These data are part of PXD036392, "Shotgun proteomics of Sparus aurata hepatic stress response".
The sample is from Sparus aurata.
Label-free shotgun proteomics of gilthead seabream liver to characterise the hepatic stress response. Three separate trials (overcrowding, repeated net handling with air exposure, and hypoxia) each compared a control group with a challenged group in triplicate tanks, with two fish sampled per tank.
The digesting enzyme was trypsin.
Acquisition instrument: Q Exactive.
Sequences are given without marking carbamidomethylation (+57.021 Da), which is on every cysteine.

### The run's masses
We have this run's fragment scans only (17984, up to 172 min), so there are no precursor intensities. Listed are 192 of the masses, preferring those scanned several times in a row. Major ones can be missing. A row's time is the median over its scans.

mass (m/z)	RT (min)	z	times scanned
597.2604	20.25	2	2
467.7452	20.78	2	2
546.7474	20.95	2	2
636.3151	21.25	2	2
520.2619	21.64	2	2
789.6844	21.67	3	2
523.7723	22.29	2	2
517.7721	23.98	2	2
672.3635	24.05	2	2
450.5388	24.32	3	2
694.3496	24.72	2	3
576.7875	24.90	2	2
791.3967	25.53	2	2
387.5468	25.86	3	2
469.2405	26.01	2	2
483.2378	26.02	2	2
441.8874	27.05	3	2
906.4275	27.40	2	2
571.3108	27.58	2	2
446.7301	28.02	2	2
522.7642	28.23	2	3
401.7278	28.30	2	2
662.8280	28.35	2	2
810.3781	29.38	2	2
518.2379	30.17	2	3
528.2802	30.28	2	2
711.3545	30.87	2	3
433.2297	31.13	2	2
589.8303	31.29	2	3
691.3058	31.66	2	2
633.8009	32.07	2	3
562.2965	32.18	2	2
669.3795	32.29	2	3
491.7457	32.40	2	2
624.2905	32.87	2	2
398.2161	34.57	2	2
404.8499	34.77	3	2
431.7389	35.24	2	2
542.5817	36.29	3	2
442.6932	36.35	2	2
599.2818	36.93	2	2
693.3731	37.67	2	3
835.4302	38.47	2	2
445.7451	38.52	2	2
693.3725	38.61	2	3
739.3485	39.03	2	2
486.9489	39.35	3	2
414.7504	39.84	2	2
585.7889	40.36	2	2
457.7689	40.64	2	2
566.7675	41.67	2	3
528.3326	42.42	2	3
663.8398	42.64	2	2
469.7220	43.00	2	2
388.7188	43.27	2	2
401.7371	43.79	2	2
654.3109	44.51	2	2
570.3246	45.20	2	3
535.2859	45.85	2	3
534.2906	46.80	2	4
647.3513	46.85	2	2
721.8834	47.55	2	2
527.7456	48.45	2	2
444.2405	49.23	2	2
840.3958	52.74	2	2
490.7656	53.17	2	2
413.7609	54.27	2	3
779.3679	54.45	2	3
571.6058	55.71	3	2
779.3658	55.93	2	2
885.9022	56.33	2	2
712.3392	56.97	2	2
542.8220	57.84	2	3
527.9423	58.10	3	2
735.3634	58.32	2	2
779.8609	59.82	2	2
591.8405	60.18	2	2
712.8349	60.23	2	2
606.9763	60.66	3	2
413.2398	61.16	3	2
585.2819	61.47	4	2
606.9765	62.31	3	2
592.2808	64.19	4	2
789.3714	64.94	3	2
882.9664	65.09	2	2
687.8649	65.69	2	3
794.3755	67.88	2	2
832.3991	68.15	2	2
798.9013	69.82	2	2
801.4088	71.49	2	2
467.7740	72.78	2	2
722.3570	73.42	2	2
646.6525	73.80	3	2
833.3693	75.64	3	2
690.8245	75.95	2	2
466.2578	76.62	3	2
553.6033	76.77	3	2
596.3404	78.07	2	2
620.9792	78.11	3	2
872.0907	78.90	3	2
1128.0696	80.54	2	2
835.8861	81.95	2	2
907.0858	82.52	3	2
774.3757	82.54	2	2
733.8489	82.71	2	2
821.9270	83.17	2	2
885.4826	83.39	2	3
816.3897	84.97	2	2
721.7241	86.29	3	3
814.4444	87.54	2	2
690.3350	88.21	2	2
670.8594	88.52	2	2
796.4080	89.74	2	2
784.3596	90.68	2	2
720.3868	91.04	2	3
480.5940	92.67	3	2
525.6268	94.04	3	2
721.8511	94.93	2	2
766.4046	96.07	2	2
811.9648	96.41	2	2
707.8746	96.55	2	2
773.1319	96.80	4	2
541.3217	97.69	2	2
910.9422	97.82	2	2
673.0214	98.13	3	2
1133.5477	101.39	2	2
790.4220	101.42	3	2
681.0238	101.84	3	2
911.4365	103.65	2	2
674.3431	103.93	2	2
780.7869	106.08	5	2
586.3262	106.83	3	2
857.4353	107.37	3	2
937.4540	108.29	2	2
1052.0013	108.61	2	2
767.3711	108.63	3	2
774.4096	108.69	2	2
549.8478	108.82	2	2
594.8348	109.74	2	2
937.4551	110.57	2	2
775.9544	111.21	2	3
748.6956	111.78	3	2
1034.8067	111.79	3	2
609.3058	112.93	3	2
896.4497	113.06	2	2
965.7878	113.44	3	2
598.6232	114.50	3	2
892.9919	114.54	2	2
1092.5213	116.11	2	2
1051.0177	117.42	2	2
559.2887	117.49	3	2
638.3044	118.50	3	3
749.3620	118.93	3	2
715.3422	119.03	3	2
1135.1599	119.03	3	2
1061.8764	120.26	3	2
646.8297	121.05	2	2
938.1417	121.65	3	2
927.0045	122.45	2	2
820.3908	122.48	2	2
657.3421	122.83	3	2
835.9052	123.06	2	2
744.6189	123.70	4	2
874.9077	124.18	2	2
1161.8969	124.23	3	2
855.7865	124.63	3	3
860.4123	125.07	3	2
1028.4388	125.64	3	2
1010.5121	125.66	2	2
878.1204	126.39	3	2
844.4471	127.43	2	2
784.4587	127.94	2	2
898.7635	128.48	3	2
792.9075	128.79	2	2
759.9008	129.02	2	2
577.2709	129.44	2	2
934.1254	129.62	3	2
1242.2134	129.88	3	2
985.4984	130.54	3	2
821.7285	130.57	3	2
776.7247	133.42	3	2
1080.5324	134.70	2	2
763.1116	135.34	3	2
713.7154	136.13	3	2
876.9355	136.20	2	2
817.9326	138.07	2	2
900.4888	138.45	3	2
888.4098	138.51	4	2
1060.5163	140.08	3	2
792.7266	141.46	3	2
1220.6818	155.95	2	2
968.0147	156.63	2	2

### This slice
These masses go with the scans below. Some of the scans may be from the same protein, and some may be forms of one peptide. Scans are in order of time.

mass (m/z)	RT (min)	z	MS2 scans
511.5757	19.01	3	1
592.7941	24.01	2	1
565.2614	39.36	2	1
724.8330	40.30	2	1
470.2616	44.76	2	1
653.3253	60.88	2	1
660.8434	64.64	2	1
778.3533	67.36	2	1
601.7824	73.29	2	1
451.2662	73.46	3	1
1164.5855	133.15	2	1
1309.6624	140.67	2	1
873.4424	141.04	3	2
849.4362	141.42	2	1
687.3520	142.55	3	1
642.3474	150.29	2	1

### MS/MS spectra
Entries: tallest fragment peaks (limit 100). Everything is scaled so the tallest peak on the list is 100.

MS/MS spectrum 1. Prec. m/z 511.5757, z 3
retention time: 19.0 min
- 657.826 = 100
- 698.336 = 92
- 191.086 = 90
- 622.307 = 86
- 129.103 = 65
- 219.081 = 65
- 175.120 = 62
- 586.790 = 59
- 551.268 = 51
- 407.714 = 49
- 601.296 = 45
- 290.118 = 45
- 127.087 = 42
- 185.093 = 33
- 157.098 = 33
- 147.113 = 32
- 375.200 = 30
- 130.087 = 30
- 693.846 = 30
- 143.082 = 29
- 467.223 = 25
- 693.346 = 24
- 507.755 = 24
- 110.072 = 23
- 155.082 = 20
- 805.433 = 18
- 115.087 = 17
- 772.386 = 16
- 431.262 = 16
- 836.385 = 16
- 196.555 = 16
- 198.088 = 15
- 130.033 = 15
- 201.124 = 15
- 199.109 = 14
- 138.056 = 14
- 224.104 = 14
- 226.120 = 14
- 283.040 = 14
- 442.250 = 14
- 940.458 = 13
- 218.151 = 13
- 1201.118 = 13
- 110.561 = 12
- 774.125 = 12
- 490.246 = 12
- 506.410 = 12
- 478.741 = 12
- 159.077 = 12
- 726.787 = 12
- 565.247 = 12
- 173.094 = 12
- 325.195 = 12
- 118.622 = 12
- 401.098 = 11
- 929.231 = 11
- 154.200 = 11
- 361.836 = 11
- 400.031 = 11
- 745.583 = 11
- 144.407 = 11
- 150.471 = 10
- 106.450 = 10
What each peak is: [(657.826, "y(13)++"), (191.086, "a(2)"), (622.307, "y(12)++"), (219.081, "b(2)"), (175.120, "y(1)"), (586.790, "y(11)++"), (551.268, "y(10)++"), (407.714, "y(7)++"), (601.296, "y(5)"), (290.118, "b(3)"), (375.200, "y(3)"), (693.846, "y(14)++ M+1"), (143.082, "int. AA"), (693.346, "y(14)++"), (507.755, "y(9)++"), (155.082, "b(2)-CH4SO"), (115.087, "int. AA-CO"), (226.120, "b(3)-CH4SO"), (490.246, "prec-CH4SO+++"), (159.077, "int. AS")]
Proposed peptides:
1) M(ox)AAAASAEGRPEAER (0.99)
Source protein: Spectrin beta chain (SPTB, A0A671YX31)

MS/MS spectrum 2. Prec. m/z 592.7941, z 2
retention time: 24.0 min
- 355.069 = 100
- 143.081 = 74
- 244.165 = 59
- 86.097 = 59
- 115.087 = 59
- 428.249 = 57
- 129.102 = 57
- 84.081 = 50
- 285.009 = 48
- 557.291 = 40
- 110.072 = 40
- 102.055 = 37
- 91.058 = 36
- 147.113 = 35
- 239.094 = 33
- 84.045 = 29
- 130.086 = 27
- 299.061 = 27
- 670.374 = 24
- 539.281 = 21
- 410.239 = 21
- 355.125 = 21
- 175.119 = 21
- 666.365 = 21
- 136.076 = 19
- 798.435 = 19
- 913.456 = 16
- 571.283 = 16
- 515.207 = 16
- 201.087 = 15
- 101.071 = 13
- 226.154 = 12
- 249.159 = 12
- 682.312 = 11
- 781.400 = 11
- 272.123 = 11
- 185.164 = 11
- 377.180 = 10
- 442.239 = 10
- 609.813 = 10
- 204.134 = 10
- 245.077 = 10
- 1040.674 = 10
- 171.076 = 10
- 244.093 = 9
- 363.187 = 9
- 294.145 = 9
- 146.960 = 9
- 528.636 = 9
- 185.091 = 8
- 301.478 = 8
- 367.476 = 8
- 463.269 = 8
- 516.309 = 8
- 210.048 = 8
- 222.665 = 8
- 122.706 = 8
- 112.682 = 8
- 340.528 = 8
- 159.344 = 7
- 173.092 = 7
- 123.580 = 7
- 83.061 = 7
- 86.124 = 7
What each peak is: [(143.081, "b(2)"), (244.165, "y(2)"), (86.097, "imm(L/I)"), (115.087, "a(2)"), (428.249, "y(4)"), (129.102, "y(1)-H2O"), (84.081, "imm(K-NH3)"), (557.291, "y(5)"), (102.055, "imm(E)"), (147.113, "y(1)"), (84.045, "imm(E-H2O)"), (130.086, "y(1)-NH3"), (670.374, "y(6)"), (539.281, "y(5)-H2O"), (410.239, "y(4)-H2O"), (798.435, "y(7)"), (913.456, "y(8)"), (515.207, "b(5)"), (101.071, "imm(Q)"), (226.154, "y(2)-H2O"), (781.400, "y(7)-NH3"), (272.123, "b(3)")]
Proposed peptides:
1) AAEDQIEPSPK (0.99)
Source protein: Retinoic acid receptor responder protein 2 (LOC115570440, A0A671Y6D7)

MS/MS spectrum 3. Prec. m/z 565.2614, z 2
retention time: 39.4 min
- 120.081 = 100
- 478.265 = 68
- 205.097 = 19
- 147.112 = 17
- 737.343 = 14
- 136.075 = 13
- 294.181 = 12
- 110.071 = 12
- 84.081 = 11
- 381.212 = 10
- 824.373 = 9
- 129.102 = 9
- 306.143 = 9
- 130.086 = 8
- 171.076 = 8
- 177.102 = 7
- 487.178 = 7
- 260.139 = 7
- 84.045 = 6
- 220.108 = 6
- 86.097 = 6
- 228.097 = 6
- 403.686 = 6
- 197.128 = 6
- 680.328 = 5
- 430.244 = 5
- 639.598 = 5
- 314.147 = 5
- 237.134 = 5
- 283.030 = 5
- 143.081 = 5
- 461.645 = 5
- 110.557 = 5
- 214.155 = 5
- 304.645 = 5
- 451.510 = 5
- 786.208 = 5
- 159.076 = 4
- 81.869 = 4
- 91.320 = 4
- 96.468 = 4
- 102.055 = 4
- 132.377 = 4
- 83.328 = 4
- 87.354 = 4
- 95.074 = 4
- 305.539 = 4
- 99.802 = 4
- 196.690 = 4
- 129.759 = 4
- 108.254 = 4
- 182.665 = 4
What each peak is: [(120.081, "imm(F)"), (478.265, "y(4)"), (205.097, "b(2)"), (147.112, "y(1)"), (737.343, "y(7)"), (294.181, "y(2)"), (84.081, "imm(K-NH3)"), (381.212, "y(3)"), (824.373, "y(8)"), (129.102, "y(1)-H2O"), (306.143, "b(3)"), (130.086, "y(1)-NH3"), (177.102, "a(2)"), (403.686, "y(8)-H2O++"), (680.328, "y(6)"), (159.076, "int. GT")]
Proposed peptides:
1) FGTSGSDPSFK (0.99)
Source protein: Serotransferrin (Tf, F2YLA1)

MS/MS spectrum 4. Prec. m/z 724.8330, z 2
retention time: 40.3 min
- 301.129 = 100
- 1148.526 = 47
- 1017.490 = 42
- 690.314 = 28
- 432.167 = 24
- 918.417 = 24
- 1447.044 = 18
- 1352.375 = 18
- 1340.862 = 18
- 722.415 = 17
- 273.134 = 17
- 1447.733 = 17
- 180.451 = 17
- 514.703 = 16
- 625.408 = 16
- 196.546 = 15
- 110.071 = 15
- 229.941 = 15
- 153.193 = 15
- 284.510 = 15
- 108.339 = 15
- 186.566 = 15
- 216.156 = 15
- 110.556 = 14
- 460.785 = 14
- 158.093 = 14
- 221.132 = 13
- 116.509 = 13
What each peak is: [(301.129, "b(2)"), (1148.526, "y(11)"), (1017.490, "y(10)"), (690.314, "y(7)"), (432.167, "b(3)"), (918.417, "y(9)"), (273.134, "a(2)"), (110.071, "imm(H)"), (158.093, "y(1)-NH3")]
Proposed peptides:
1) YHMVDIGGSDAQR (0.90)
Source protein: Tetratricopeptide repeat protein 38 (TTC38, A0A671YTU2)

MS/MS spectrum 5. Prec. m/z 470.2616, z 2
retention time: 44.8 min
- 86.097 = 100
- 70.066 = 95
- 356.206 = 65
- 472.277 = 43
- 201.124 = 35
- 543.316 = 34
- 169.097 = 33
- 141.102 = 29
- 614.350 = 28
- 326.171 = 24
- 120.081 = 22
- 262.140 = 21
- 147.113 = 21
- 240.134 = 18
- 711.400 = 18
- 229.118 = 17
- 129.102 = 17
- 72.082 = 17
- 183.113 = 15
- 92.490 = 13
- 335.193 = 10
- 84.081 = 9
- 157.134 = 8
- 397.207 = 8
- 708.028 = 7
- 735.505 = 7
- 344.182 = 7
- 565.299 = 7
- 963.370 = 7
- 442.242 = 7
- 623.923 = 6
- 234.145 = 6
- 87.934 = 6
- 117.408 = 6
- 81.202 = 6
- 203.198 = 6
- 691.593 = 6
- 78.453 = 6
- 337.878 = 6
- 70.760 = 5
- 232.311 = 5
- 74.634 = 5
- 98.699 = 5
What each peak is: [(86.097, "imm(L/I)"), (70.066, "imm(P)"), (356.206, "y(7)++"), (472.277, "y(4)"), (201.124, "a(2)"), (543.316, "y(5)"), (169.097, "int. PA"), (141.102, "int. PA-CO"), (614.350, "y(6)"), (326.171, "b(3)"), (262.140, "y(2)"), (147.113, "y(1)"), (240.134, "int. PAA"), (711.400, "y(7)"), (229.118, "b(2)"), (129.102, "y(1)-H2O"), (84.081, "imm(K-NH3)"), (397.207, "b(4)"), (565.299, "b(6)")]
Proposed peptides:
1) IDPAAPLDK (0.99)
Source protein: Alcohol dehydrogenase 1-like (LOC115566408, A0A671WYC0)

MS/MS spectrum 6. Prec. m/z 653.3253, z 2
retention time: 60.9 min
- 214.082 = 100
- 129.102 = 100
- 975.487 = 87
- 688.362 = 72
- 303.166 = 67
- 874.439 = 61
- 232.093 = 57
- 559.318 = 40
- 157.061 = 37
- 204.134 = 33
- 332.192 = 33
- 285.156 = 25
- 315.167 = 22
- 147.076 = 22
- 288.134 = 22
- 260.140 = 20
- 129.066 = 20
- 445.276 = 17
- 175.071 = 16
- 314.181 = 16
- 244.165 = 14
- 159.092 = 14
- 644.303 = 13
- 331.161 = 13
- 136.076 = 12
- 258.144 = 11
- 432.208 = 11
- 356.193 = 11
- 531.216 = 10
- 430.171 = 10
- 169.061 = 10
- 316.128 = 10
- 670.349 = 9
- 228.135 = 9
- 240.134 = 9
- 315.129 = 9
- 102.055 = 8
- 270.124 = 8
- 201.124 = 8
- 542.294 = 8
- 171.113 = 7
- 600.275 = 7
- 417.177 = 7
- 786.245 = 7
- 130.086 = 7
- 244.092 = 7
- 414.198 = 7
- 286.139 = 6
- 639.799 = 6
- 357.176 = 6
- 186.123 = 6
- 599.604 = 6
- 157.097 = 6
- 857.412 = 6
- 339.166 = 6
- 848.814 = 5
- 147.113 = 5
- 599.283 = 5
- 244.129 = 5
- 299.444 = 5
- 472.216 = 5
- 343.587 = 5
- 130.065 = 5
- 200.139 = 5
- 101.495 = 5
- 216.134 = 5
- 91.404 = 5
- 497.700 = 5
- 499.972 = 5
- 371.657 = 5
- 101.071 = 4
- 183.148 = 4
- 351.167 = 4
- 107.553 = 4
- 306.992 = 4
What each peak is: [(214.082, "b(3)-H2O"), (129.102, "y(1)-H2O"), (975.487, "y(8)"), (688.362, "y(6)"), (303.166, "a(4)"), (874.439, "y(7)"), (232.093, "b(3)"), (559.318, "y(5)"), (157.061, "b(2)-H2O"), (204.134, "y(2)"), (332.192, "y(3)"), (315.167, "y(3)-NH3"), (147.076, "a(2)"), (288.134, "int. TW"), (260.140, "int. TW-CO"), (445.276, "y(4)"), (175.071, "b(2)"), (314.181, "y(3)-H2O"), (159.092, "imm(W)"), (331.161, "b(4)"), (258.144, "int. GVT"), (432.208, "b(5)"), (356.193, "int. NLQ"), (531.216, "int. TWEN"), (430.171, "int. WEN"), (316.128, "int. WE"), (670.349, "y(6)-H2O"), (228.135, "int. NL"), (240.134, "int. GVT-H2O"), (102.055, "imm(E)"), (270.124, "int. TW-H2O"), (201.124, "int. VT"), (542.294, "y(5)-NH3"), (600.275, "b(6)-H2O"), (417.177, "int. TWE"), (130.086, "y(1)-NH3"), (244.092, "int. EN"), (414.198, "b(5)-H2O"), (357.176, "int. ENL"), (186.123, "y(2)-H2O"), (157.097, "int. GV"), (857.412, "y(7)-NH3"), (339.166, "int. ENL-H2O"), (147.113, "y(1)"), (244.129, "int. SGV"), (200.139, "int. NL-CO"), (101.071, "imm(Q)")]
Proposed peptides:
1) SSGVTWENLQGK (0.99)
Source protein: Serotransferrin (Tf, F2YLA1)

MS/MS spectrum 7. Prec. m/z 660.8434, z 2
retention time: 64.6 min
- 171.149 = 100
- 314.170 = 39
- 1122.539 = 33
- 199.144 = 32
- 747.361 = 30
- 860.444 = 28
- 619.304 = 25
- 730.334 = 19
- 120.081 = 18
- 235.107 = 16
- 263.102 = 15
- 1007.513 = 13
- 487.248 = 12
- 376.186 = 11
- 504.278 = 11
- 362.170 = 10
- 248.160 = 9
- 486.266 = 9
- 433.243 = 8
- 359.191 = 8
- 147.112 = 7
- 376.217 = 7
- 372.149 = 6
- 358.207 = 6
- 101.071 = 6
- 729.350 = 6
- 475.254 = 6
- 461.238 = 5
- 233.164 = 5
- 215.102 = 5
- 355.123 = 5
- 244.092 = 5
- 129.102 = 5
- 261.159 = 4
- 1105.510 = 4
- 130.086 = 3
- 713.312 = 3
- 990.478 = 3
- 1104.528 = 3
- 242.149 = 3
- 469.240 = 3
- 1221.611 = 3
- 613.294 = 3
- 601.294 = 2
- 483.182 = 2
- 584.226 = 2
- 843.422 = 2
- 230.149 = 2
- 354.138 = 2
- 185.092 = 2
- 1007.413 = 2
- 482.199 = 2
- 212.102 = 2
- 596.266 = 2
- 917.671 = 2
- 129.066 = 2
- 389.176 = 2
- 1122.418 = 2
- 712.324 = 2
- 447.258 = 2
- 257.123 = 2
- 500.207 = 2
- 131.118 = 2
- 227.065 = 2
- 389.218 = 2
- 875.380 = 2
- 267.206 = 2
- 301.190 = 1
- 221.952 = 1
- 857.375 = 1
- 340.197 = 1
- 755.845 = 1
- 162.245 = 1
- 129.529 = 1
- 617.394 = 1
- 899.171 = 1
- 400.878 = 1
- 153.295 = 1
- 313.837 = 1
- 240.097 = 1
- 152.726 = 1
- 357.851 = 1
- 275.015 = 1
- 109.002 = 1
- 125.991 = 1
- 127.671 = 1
What each peak is: [(171.149, "a(2)"), (314.170, "b(3)"), (1122.539, "y(9)"), (199.144, "b(2)"), (747.361, "y(6)"), (860.444, "y(7)"), (619.304, "y(5)"), (730.334, "y(6)-NH3"), (120.081, "imm(F)"), (235.107, "int. DF-CO"), (263.102, "int. DF"), (1007.513, "y(8)"), (487.248, "y(4)-NH3"), (376.186, "int. DFL"), (504.278, "y(4)"), (362.170, "int. VDF"), (248.160, "y(2)"), (486.266, "y(4)-H2O"), (433.243, "a(4)"), (359.191, "y(3)-NH3"), (147.112, "y(1)"), (376.217, "y(3)"), (372.149, "int. QDQ"), (358.207, "y(3)-H2O"), (101.071, "imm(Q)"), (729.350, "y(6)-H2O"), (475.254, "int. VDFL"), (461.238, "b(4)"), (233.164, "int. FL-CO"), (215.102, "int. VD"), (244.092, "int. QD"), (129.102, "y(1)-H2O"), (261.159, "int. FL"), (1105.510, "y(9)-NH3"), (130.086, "y(1)-NH3"), (990.478, "y(8)-NH3"), (1104.528, "y(9)-H2O"), (242.149, "int. LQ"), (1221.611, "y(10)"), (601.294, "y(5)-H2O"), (843.422, "y(7)-NH3"), (230.149, "y(2)-H2O"), (257.123, "int. QQ"), (500.207, "int. QDQQ"), (389.218, "int. FLQ")]
Proposed peptides:
1) VVDFLQDQQTK (0.99)
Source protein: Serotransferrin (Tf, F2YLA1)

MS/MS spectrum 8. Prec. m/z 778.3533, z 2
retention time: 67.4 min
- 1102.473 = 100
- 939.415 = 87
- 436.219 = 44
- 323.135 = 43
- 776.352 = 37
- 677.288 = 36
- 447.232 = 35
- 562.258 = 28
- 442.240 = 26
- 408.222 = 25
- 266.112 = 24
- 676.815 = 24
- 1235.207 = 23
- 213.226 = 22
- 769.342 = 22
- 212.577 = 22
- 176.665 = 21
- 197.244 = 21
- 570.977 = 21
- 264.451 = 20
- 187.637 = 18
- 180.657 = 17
What each peak is: [(1102.473, "y(9)"), (939.415, "y(8)"), (436.219, "b(5)-H2O"), (323.135, "b(4)-H2O"), (776.352, "y(7)"), (677.288, "y(6)"), (447.232, "y(4)"), (562.258, "y(5)"), (266.112, "b(3)-H2O"), (676.815, "y(12)-NH3++"), (769.342, "prec-H2O++")]
Proposed peptides:
1) EGPGLYYVDDNGTR (0.90)
Source protein: a variant or close relative of Proteasome subunit beta (PSMB5, A0A671X116)

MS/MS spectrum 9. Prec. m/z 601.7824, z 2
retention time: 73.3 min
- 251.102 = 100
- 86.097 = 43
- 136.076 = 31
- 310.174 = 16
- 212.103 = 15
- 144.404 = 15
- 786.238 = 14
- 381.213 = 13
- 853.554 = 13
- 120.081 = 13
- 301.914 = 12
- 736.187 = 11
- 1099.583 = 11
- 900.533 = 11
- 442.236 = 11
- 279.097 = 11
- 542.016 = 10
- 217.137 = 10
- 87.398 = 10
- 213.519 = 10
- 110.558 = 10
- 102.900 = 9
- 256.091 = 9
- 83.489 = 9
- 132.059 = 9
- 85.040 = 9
What each peak is: [(251.102, "a(2)"), (86.097, "imm(L/I)"), (136.076, "imm(Y)"), (310.174, "y(2)"), (381.213, "y(3)"), (279.097, "b(2)")]
Proposed peptides:
1) DYETEIAAYK (0.90)
Source protein: Eukaryotic translation initiation factor 3 subunit C (EIF3C, A0A671YKL5)

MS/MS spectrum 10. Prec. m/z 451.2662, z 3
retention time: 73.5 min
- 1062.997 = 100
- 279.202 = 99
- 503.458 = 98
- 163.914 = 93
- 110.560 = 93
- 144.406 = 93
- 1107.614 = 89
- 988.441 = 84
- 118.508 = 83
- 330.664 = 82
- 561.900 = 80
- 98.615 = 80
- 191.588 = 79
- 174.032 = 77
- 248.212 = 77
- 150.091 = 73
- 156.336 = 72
What each peak is: [(279.202, "y(4)++"), (191.588, "b(3)++")]
Proposed peptides:
1) (ac)-THTQALTLLRR (0.60)
Source protein: Inactive tyrosine-protein kinase 7 (PTK7, A0A671WY99), if the peptide is right

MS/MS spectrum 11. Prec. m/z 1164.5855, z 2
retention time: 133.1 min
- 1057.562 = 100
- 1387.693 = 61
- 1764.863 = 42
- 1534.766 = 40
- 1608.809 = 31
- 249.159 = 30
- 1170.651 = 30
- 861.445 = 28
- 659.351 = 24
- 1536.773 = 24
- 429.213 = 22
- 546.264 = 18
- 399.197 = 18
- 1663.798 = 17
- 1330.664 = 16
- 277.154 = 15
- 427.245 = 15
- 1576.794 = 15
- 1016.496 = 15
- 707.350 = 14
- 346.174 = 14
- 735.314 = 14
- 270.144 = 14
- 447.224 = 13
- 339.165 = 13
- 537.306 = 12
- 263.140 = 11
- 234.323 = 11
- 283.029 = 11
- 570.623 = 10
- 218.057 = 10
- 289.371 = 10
What each peak is: [(1057.562, "y(9)"), (1387.693, "y(12)"), (1764.863, "y(15)"), (1534.766, "y(13)"), (249.159, "a(2)"), (1170.651, "y(10)"), (861.445, "y(7)"), (659.351, "y(5)"), (546.264, "y(4)"), (399.197, "y(3)"), (1663.798, "y(14)"), (1330.664, "y(11)"), (277.154, "b(2)"), (346.174, "b(3)-H2O"), (447.224, "b(4)-H2O"), (218.057, "int. GC")]
Proposed peptides:
1) YISTVTEFGCIPVTTLFHDK (0.99)
Source protein: Ependymin-2-like (LOC115590600, A0A671U347)

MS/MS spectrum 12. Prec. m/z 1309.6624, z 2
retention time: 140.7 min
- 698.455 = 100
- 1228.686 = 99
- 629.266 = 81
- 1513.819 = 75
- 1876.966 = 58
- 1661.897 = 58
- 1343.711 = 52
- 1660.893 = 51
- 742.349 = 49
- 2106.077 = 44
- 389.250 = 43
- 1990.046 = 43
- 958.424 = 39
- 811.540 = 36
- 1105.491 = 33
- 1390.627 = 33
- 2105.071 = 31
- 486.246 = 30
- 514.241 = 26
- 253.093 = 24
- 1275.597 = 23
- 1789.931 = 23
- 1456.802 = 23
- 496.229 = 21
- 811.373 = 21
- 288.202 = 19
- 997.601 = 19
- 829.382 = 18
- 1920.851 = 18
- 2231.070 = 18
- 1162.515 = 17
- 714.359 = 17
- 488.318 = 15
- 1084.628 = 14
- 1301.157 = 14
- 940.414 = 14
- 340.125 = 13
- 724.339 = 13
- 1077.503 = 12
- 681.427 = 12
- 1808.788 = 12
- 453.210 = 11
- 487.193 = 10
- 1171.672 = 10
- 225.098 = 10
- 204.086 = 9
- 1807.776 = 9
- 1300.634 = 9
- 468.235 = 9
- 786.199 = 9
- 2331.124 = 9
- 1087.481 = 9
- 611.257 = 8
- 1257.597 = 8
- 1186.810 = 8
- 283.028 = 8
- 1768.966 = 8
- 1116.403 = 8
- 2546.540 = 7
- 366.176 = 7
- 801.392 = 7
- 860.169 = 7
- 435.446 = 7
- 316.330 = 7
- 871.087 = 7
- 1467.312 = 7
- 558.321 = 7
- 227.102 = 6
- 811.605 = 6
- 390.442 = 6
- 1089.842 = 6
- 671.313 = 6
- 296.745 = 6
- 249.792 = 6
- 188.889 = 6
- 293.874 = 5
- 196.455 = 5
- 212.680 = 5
What each peak is: [(698.455, "y(6)"), (1228.686, "y(12)"), (629.266, "b(6)"), (1513.819, "y(15)"), (1876.966, "y(18)"), (1661.897, "y(16) M+1"), (1343.711, "y(13)"), (1660.893, "y(16)"), (742.349, "b(7)"), (2106.077, "y(20) M+1"), (389.250, "y(3)"), (1990.046, "y(19)"), (958.424, "b(9)"), (811.540, "y(7)"), (1105.491, "b(10)"), (1390.627, "b(13)"), (2105.071, "y(20)"), (486.246, "a(5)"), (514.241, "b(5)"), (253.093, "int. HD"), (1275.597, "b(12)"), (1789.931, "y(17)"), (1456.802, "y(14)"), (496.229, "b(5)-H2O"), (288.202, "y(2)"), (997.601, "y(9)"), (829.382, "b(8)"), (1920.851, "b(19)"), (1162.515, "b(11)"), (714.359, "a(7)"), (488.318, "y(4)"), (1084.628, "y(10)"), (1301.157, "prec-NH3++"), (940.414, "b(9)-H2O"), (340.125, "int. SHD"), (1077.503, "a(10)"), (681.427, "y(6)-NH3"), (1808.788, "b(18) M+1"), (453.210, "int. SHDL"), (487.193, "int. FSHD"), (1171.672, "y(11)"), (225.098, "int. SH"), (1807.776, "b(18)"), (2331.124, "b(23)"), (1087.481, "b(10)-H2O"), (611.257, "b(6)-H2O"), (1257.597, "b(12)-H2O"), (366.176, "int. HDL"), (801.392, "a(8)")]
Proposed peptides:
1) AAFSHDLSEFGLDGSSGELPLVTIR (0.99)
Source protein: Protein disulfide-isomerase (PDIA3, A0A671XUZ4)

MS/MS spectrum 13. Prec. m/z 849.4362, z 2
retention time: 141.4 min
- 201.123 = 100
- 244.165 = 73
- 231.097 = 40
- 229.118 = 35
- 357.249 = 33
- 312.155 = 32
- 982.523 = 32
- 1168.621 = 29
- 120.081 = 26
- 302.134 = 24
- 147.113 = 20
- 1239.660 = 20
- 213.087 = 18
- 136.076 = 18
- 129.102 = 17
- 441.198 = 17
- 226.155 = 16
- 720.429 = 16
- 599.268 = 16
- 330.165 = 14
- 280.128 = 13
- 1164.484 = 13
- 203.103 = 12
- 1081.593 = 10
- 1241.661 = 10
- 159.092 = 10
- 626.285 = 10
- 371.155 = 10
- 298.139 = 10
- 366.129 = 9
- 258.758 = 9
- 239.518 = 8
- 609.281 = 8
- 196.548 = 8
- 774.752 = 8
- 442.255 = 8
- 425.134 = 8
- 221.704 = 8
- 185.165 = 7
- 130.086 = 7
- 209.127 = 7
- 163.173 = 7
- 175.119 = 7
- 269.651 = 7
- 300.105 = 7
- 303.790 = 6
What each peak is: [(201.123, "a(2)"), (244.165, "y(2)"), (231.097, "int. TE"), (229.118, "b(2)"), (357.249, "y(3)"), (312.155, "b(3)-H2O"), (982.523, "y(8)"), (1168.621, "y(10)"), (120.081, "imm(F)"), (302.134, "int. TEA"), (147.113, "y(1)"), (1239.660, "y(11)"), (213.087, "int. TE-H2O"), (136.076, "imm(Y)"), (129.102, "y(1)-H2O"), (441.198, "b(4)-H2O"), (226.155, "y(2)-H2O"), (720.429, "y(6)"), (599.268, "b(6)-H2O"), (330.165, "b(3)"), (203.103, "int. TE-CO"), (1081.593, "y(9)"), (366.129, "int. DSY"), (130.086, "y(1)-NH3")]
Proposed peptides:
1) DITEASVFDSYILPK (0.99)
Source protein: 40S ribosomal protein S26 (RPS26, A0A671X569)

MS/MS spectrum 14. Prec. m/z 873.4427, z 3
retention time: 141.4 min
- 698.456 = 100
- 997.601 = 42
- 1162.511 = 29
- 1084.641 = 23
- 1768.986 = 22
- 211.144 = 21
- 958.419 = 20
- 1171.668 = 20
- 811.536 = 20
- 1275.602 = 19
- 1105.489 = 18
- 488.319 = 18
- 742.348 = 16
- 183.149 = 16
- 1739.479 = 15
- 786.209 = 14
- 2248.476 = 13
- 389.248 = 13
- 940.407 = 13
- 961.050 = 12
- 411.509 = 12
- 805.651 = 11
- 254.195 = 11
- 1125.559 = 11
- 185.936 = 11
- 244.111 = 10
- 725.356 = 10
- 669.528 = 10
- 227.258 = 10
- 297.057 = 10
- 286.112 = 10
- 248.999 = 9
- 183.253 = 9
Same neutral mass as scan 12, at another charge. Shared peaks include scan 12's b(12), y(3), y(4), y(6), y(7), y(9), y(10) and y(11).
What each peak is: [(698.456, "y(6)"), (997.601, "y(9)"), (1162.511, "b(11)"), (1084.641, "y(10)"), (211.144, "int. LP"), (958.419, "b(9)"), (1171.668, "y(11)"), (811.536, "y(7)"), (1275.602, "b(12)"), (1105.489, "b(10)"), (488.319, "y(4)"), (742.348, "b(7)"), (183.149, "int. LP-CO"), (389.248, "y(3)"), (940.407, "b(9)-H2O")]
Proposed peptides:
1) AAFSHDLSEFGLDGSSGELPLVTIR (0.99)
Source protein: Protein disulfide-isomerase (PDIA3, A0A671XUZ4)

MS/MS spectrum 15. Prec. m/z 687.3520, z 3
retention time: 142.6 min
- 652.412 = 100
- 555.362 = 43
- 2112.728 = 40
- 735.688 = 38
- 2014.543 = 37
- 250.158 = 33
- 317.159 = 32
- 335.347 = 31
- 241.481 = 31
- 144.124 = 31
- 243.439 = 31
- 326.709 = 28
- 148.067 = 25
What each peak is: [(652.412, "y(6)"), (555.362, "y(5)"), (326.709, "y(6)++")]
Proposed peptides:
1) FANAEHWLEYFPPLAVR (0.60)
Source protein: Leucine--tRNA ligase, cytoplasmic (LARS1, A0A671UWT6), if the peptide is right

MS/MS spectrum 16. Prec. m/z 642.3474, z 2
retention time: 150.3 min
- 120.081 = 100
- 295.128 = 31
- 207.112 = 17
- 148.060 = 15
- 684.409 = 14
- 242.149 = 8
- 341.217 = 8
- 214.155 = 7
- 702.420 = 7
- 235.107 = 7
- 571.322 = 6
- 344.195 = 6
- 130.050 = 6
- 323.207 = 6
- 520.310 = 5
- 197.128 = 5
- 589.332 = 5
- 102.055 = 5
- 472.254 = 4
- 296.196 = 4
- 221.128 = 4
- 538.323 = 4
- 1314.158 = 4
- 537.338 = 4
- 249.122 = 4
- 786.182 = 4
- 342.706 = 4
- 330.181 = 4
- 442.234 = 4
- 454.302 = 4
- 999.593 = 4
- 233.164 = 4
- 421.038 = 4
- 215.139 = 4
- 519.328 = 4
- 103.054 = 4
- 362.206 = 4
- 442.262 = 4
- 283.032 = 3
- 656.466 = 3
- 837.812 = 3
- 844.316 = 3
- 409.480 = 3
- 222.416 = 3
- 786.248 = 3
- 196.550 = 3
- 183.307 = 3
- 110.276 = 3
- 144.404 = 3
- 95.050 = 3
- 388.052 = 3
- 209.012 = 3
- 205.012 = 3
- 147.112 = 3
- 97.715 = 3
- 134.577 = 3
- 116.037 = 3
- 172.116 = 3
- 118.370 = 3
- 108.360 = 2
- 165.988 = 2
What each peak is: [(120.081, "imm(F)"), (295.128, "y(2)"), (207.112, "int. SF-CO"), (148.060, "y(1)"), (684.409, "b(6)-H2O"), (242.149, "b(2)"), (341.217, "b(3)"), (214.155, "a(2)"), (702.420, "b(6)"), (235.107, "int. SF"), (344.195, "int. LTF-H2O"), (130.050, "y(1)-H2O"), (323.207, "b(3)-H2O"), (197.128, "int. LT-H2O"), (102.055, "imm(E)"), (221.128, "int. TF-CO"), (538.323, "b(5)-NH3"), (537.338, "b(5)-H2O"), (249.122, "int. TF"), (454.302, "b(4)"), (215.139, "int. LT"), (362.206, "int. LTF")]
Proposed peptides:
1) QIVLTFLSSFE (0.99)
Source protein: ATP synthase subunit alpha (ATP5F1A, A0A671TQ15)

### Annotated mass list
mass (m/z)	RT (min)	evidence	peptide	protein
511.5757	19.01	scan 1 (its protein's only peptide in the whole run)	M(ox)AAAASAEGRPEAER	SPTB (rests on one peptide)
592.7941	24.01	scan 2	AAEDQIEPSPK	Retinoic acid receptor responder protein 2 (A0A671Y6D7)
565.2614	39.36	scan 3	FGTSGSDPSFK	Serotransferrin (F2YLA1)
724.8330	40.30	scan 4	YHMVDIGGSDAQR	TTC38
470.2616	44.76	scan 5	IDPAAPLDK	Alcohol dehydrogenase 1-like (A0A671WYC0)
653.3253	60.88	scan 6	SSGVTWENLQGK	Serotransferrin (F2YLA1)
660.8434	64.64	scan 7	VVDFLQDQQTK	Serotransferrin (F2YLA1)
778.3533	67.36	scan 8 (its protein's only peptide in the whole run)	EGPGLYYVDDNGTR	a variant or close relative of PSMB5 (rests on one peptide)
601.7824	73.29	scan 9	DYETEIAAYK	EIF3C
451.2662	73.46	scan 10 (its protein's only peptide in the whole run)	(ac)-THTQALTLLRR (uncertain)	PTK7, if the peptide is right (rests on one peptide)
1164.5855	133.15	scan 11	YISTVTEFGCIPVTTLFHDK	Ependymin-2-like (A0A671U347)
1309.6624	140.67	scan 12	AAFSHDLSEFGLDGSSGELPLVTIR	PDIA3
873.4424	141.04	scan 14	AAFSHDLSEFGLDGSSGELPLVTIR	PDIA3
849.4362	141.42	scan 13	DITEASVFDSYILPK	RPS26
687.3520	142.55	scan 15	FANAEHWLEYFPPLAVR (uncertain)	LARS1, if the peptide is right
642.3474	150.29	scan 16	QIVLTFLSSFE	ATP5F1A

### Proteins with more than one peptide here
- Scans 3, 6 and 7: 3 peptides of Serotransferrin (Tf, F2YLA1). These scans cover residues 438-449 and 604-625 of its 691 residues.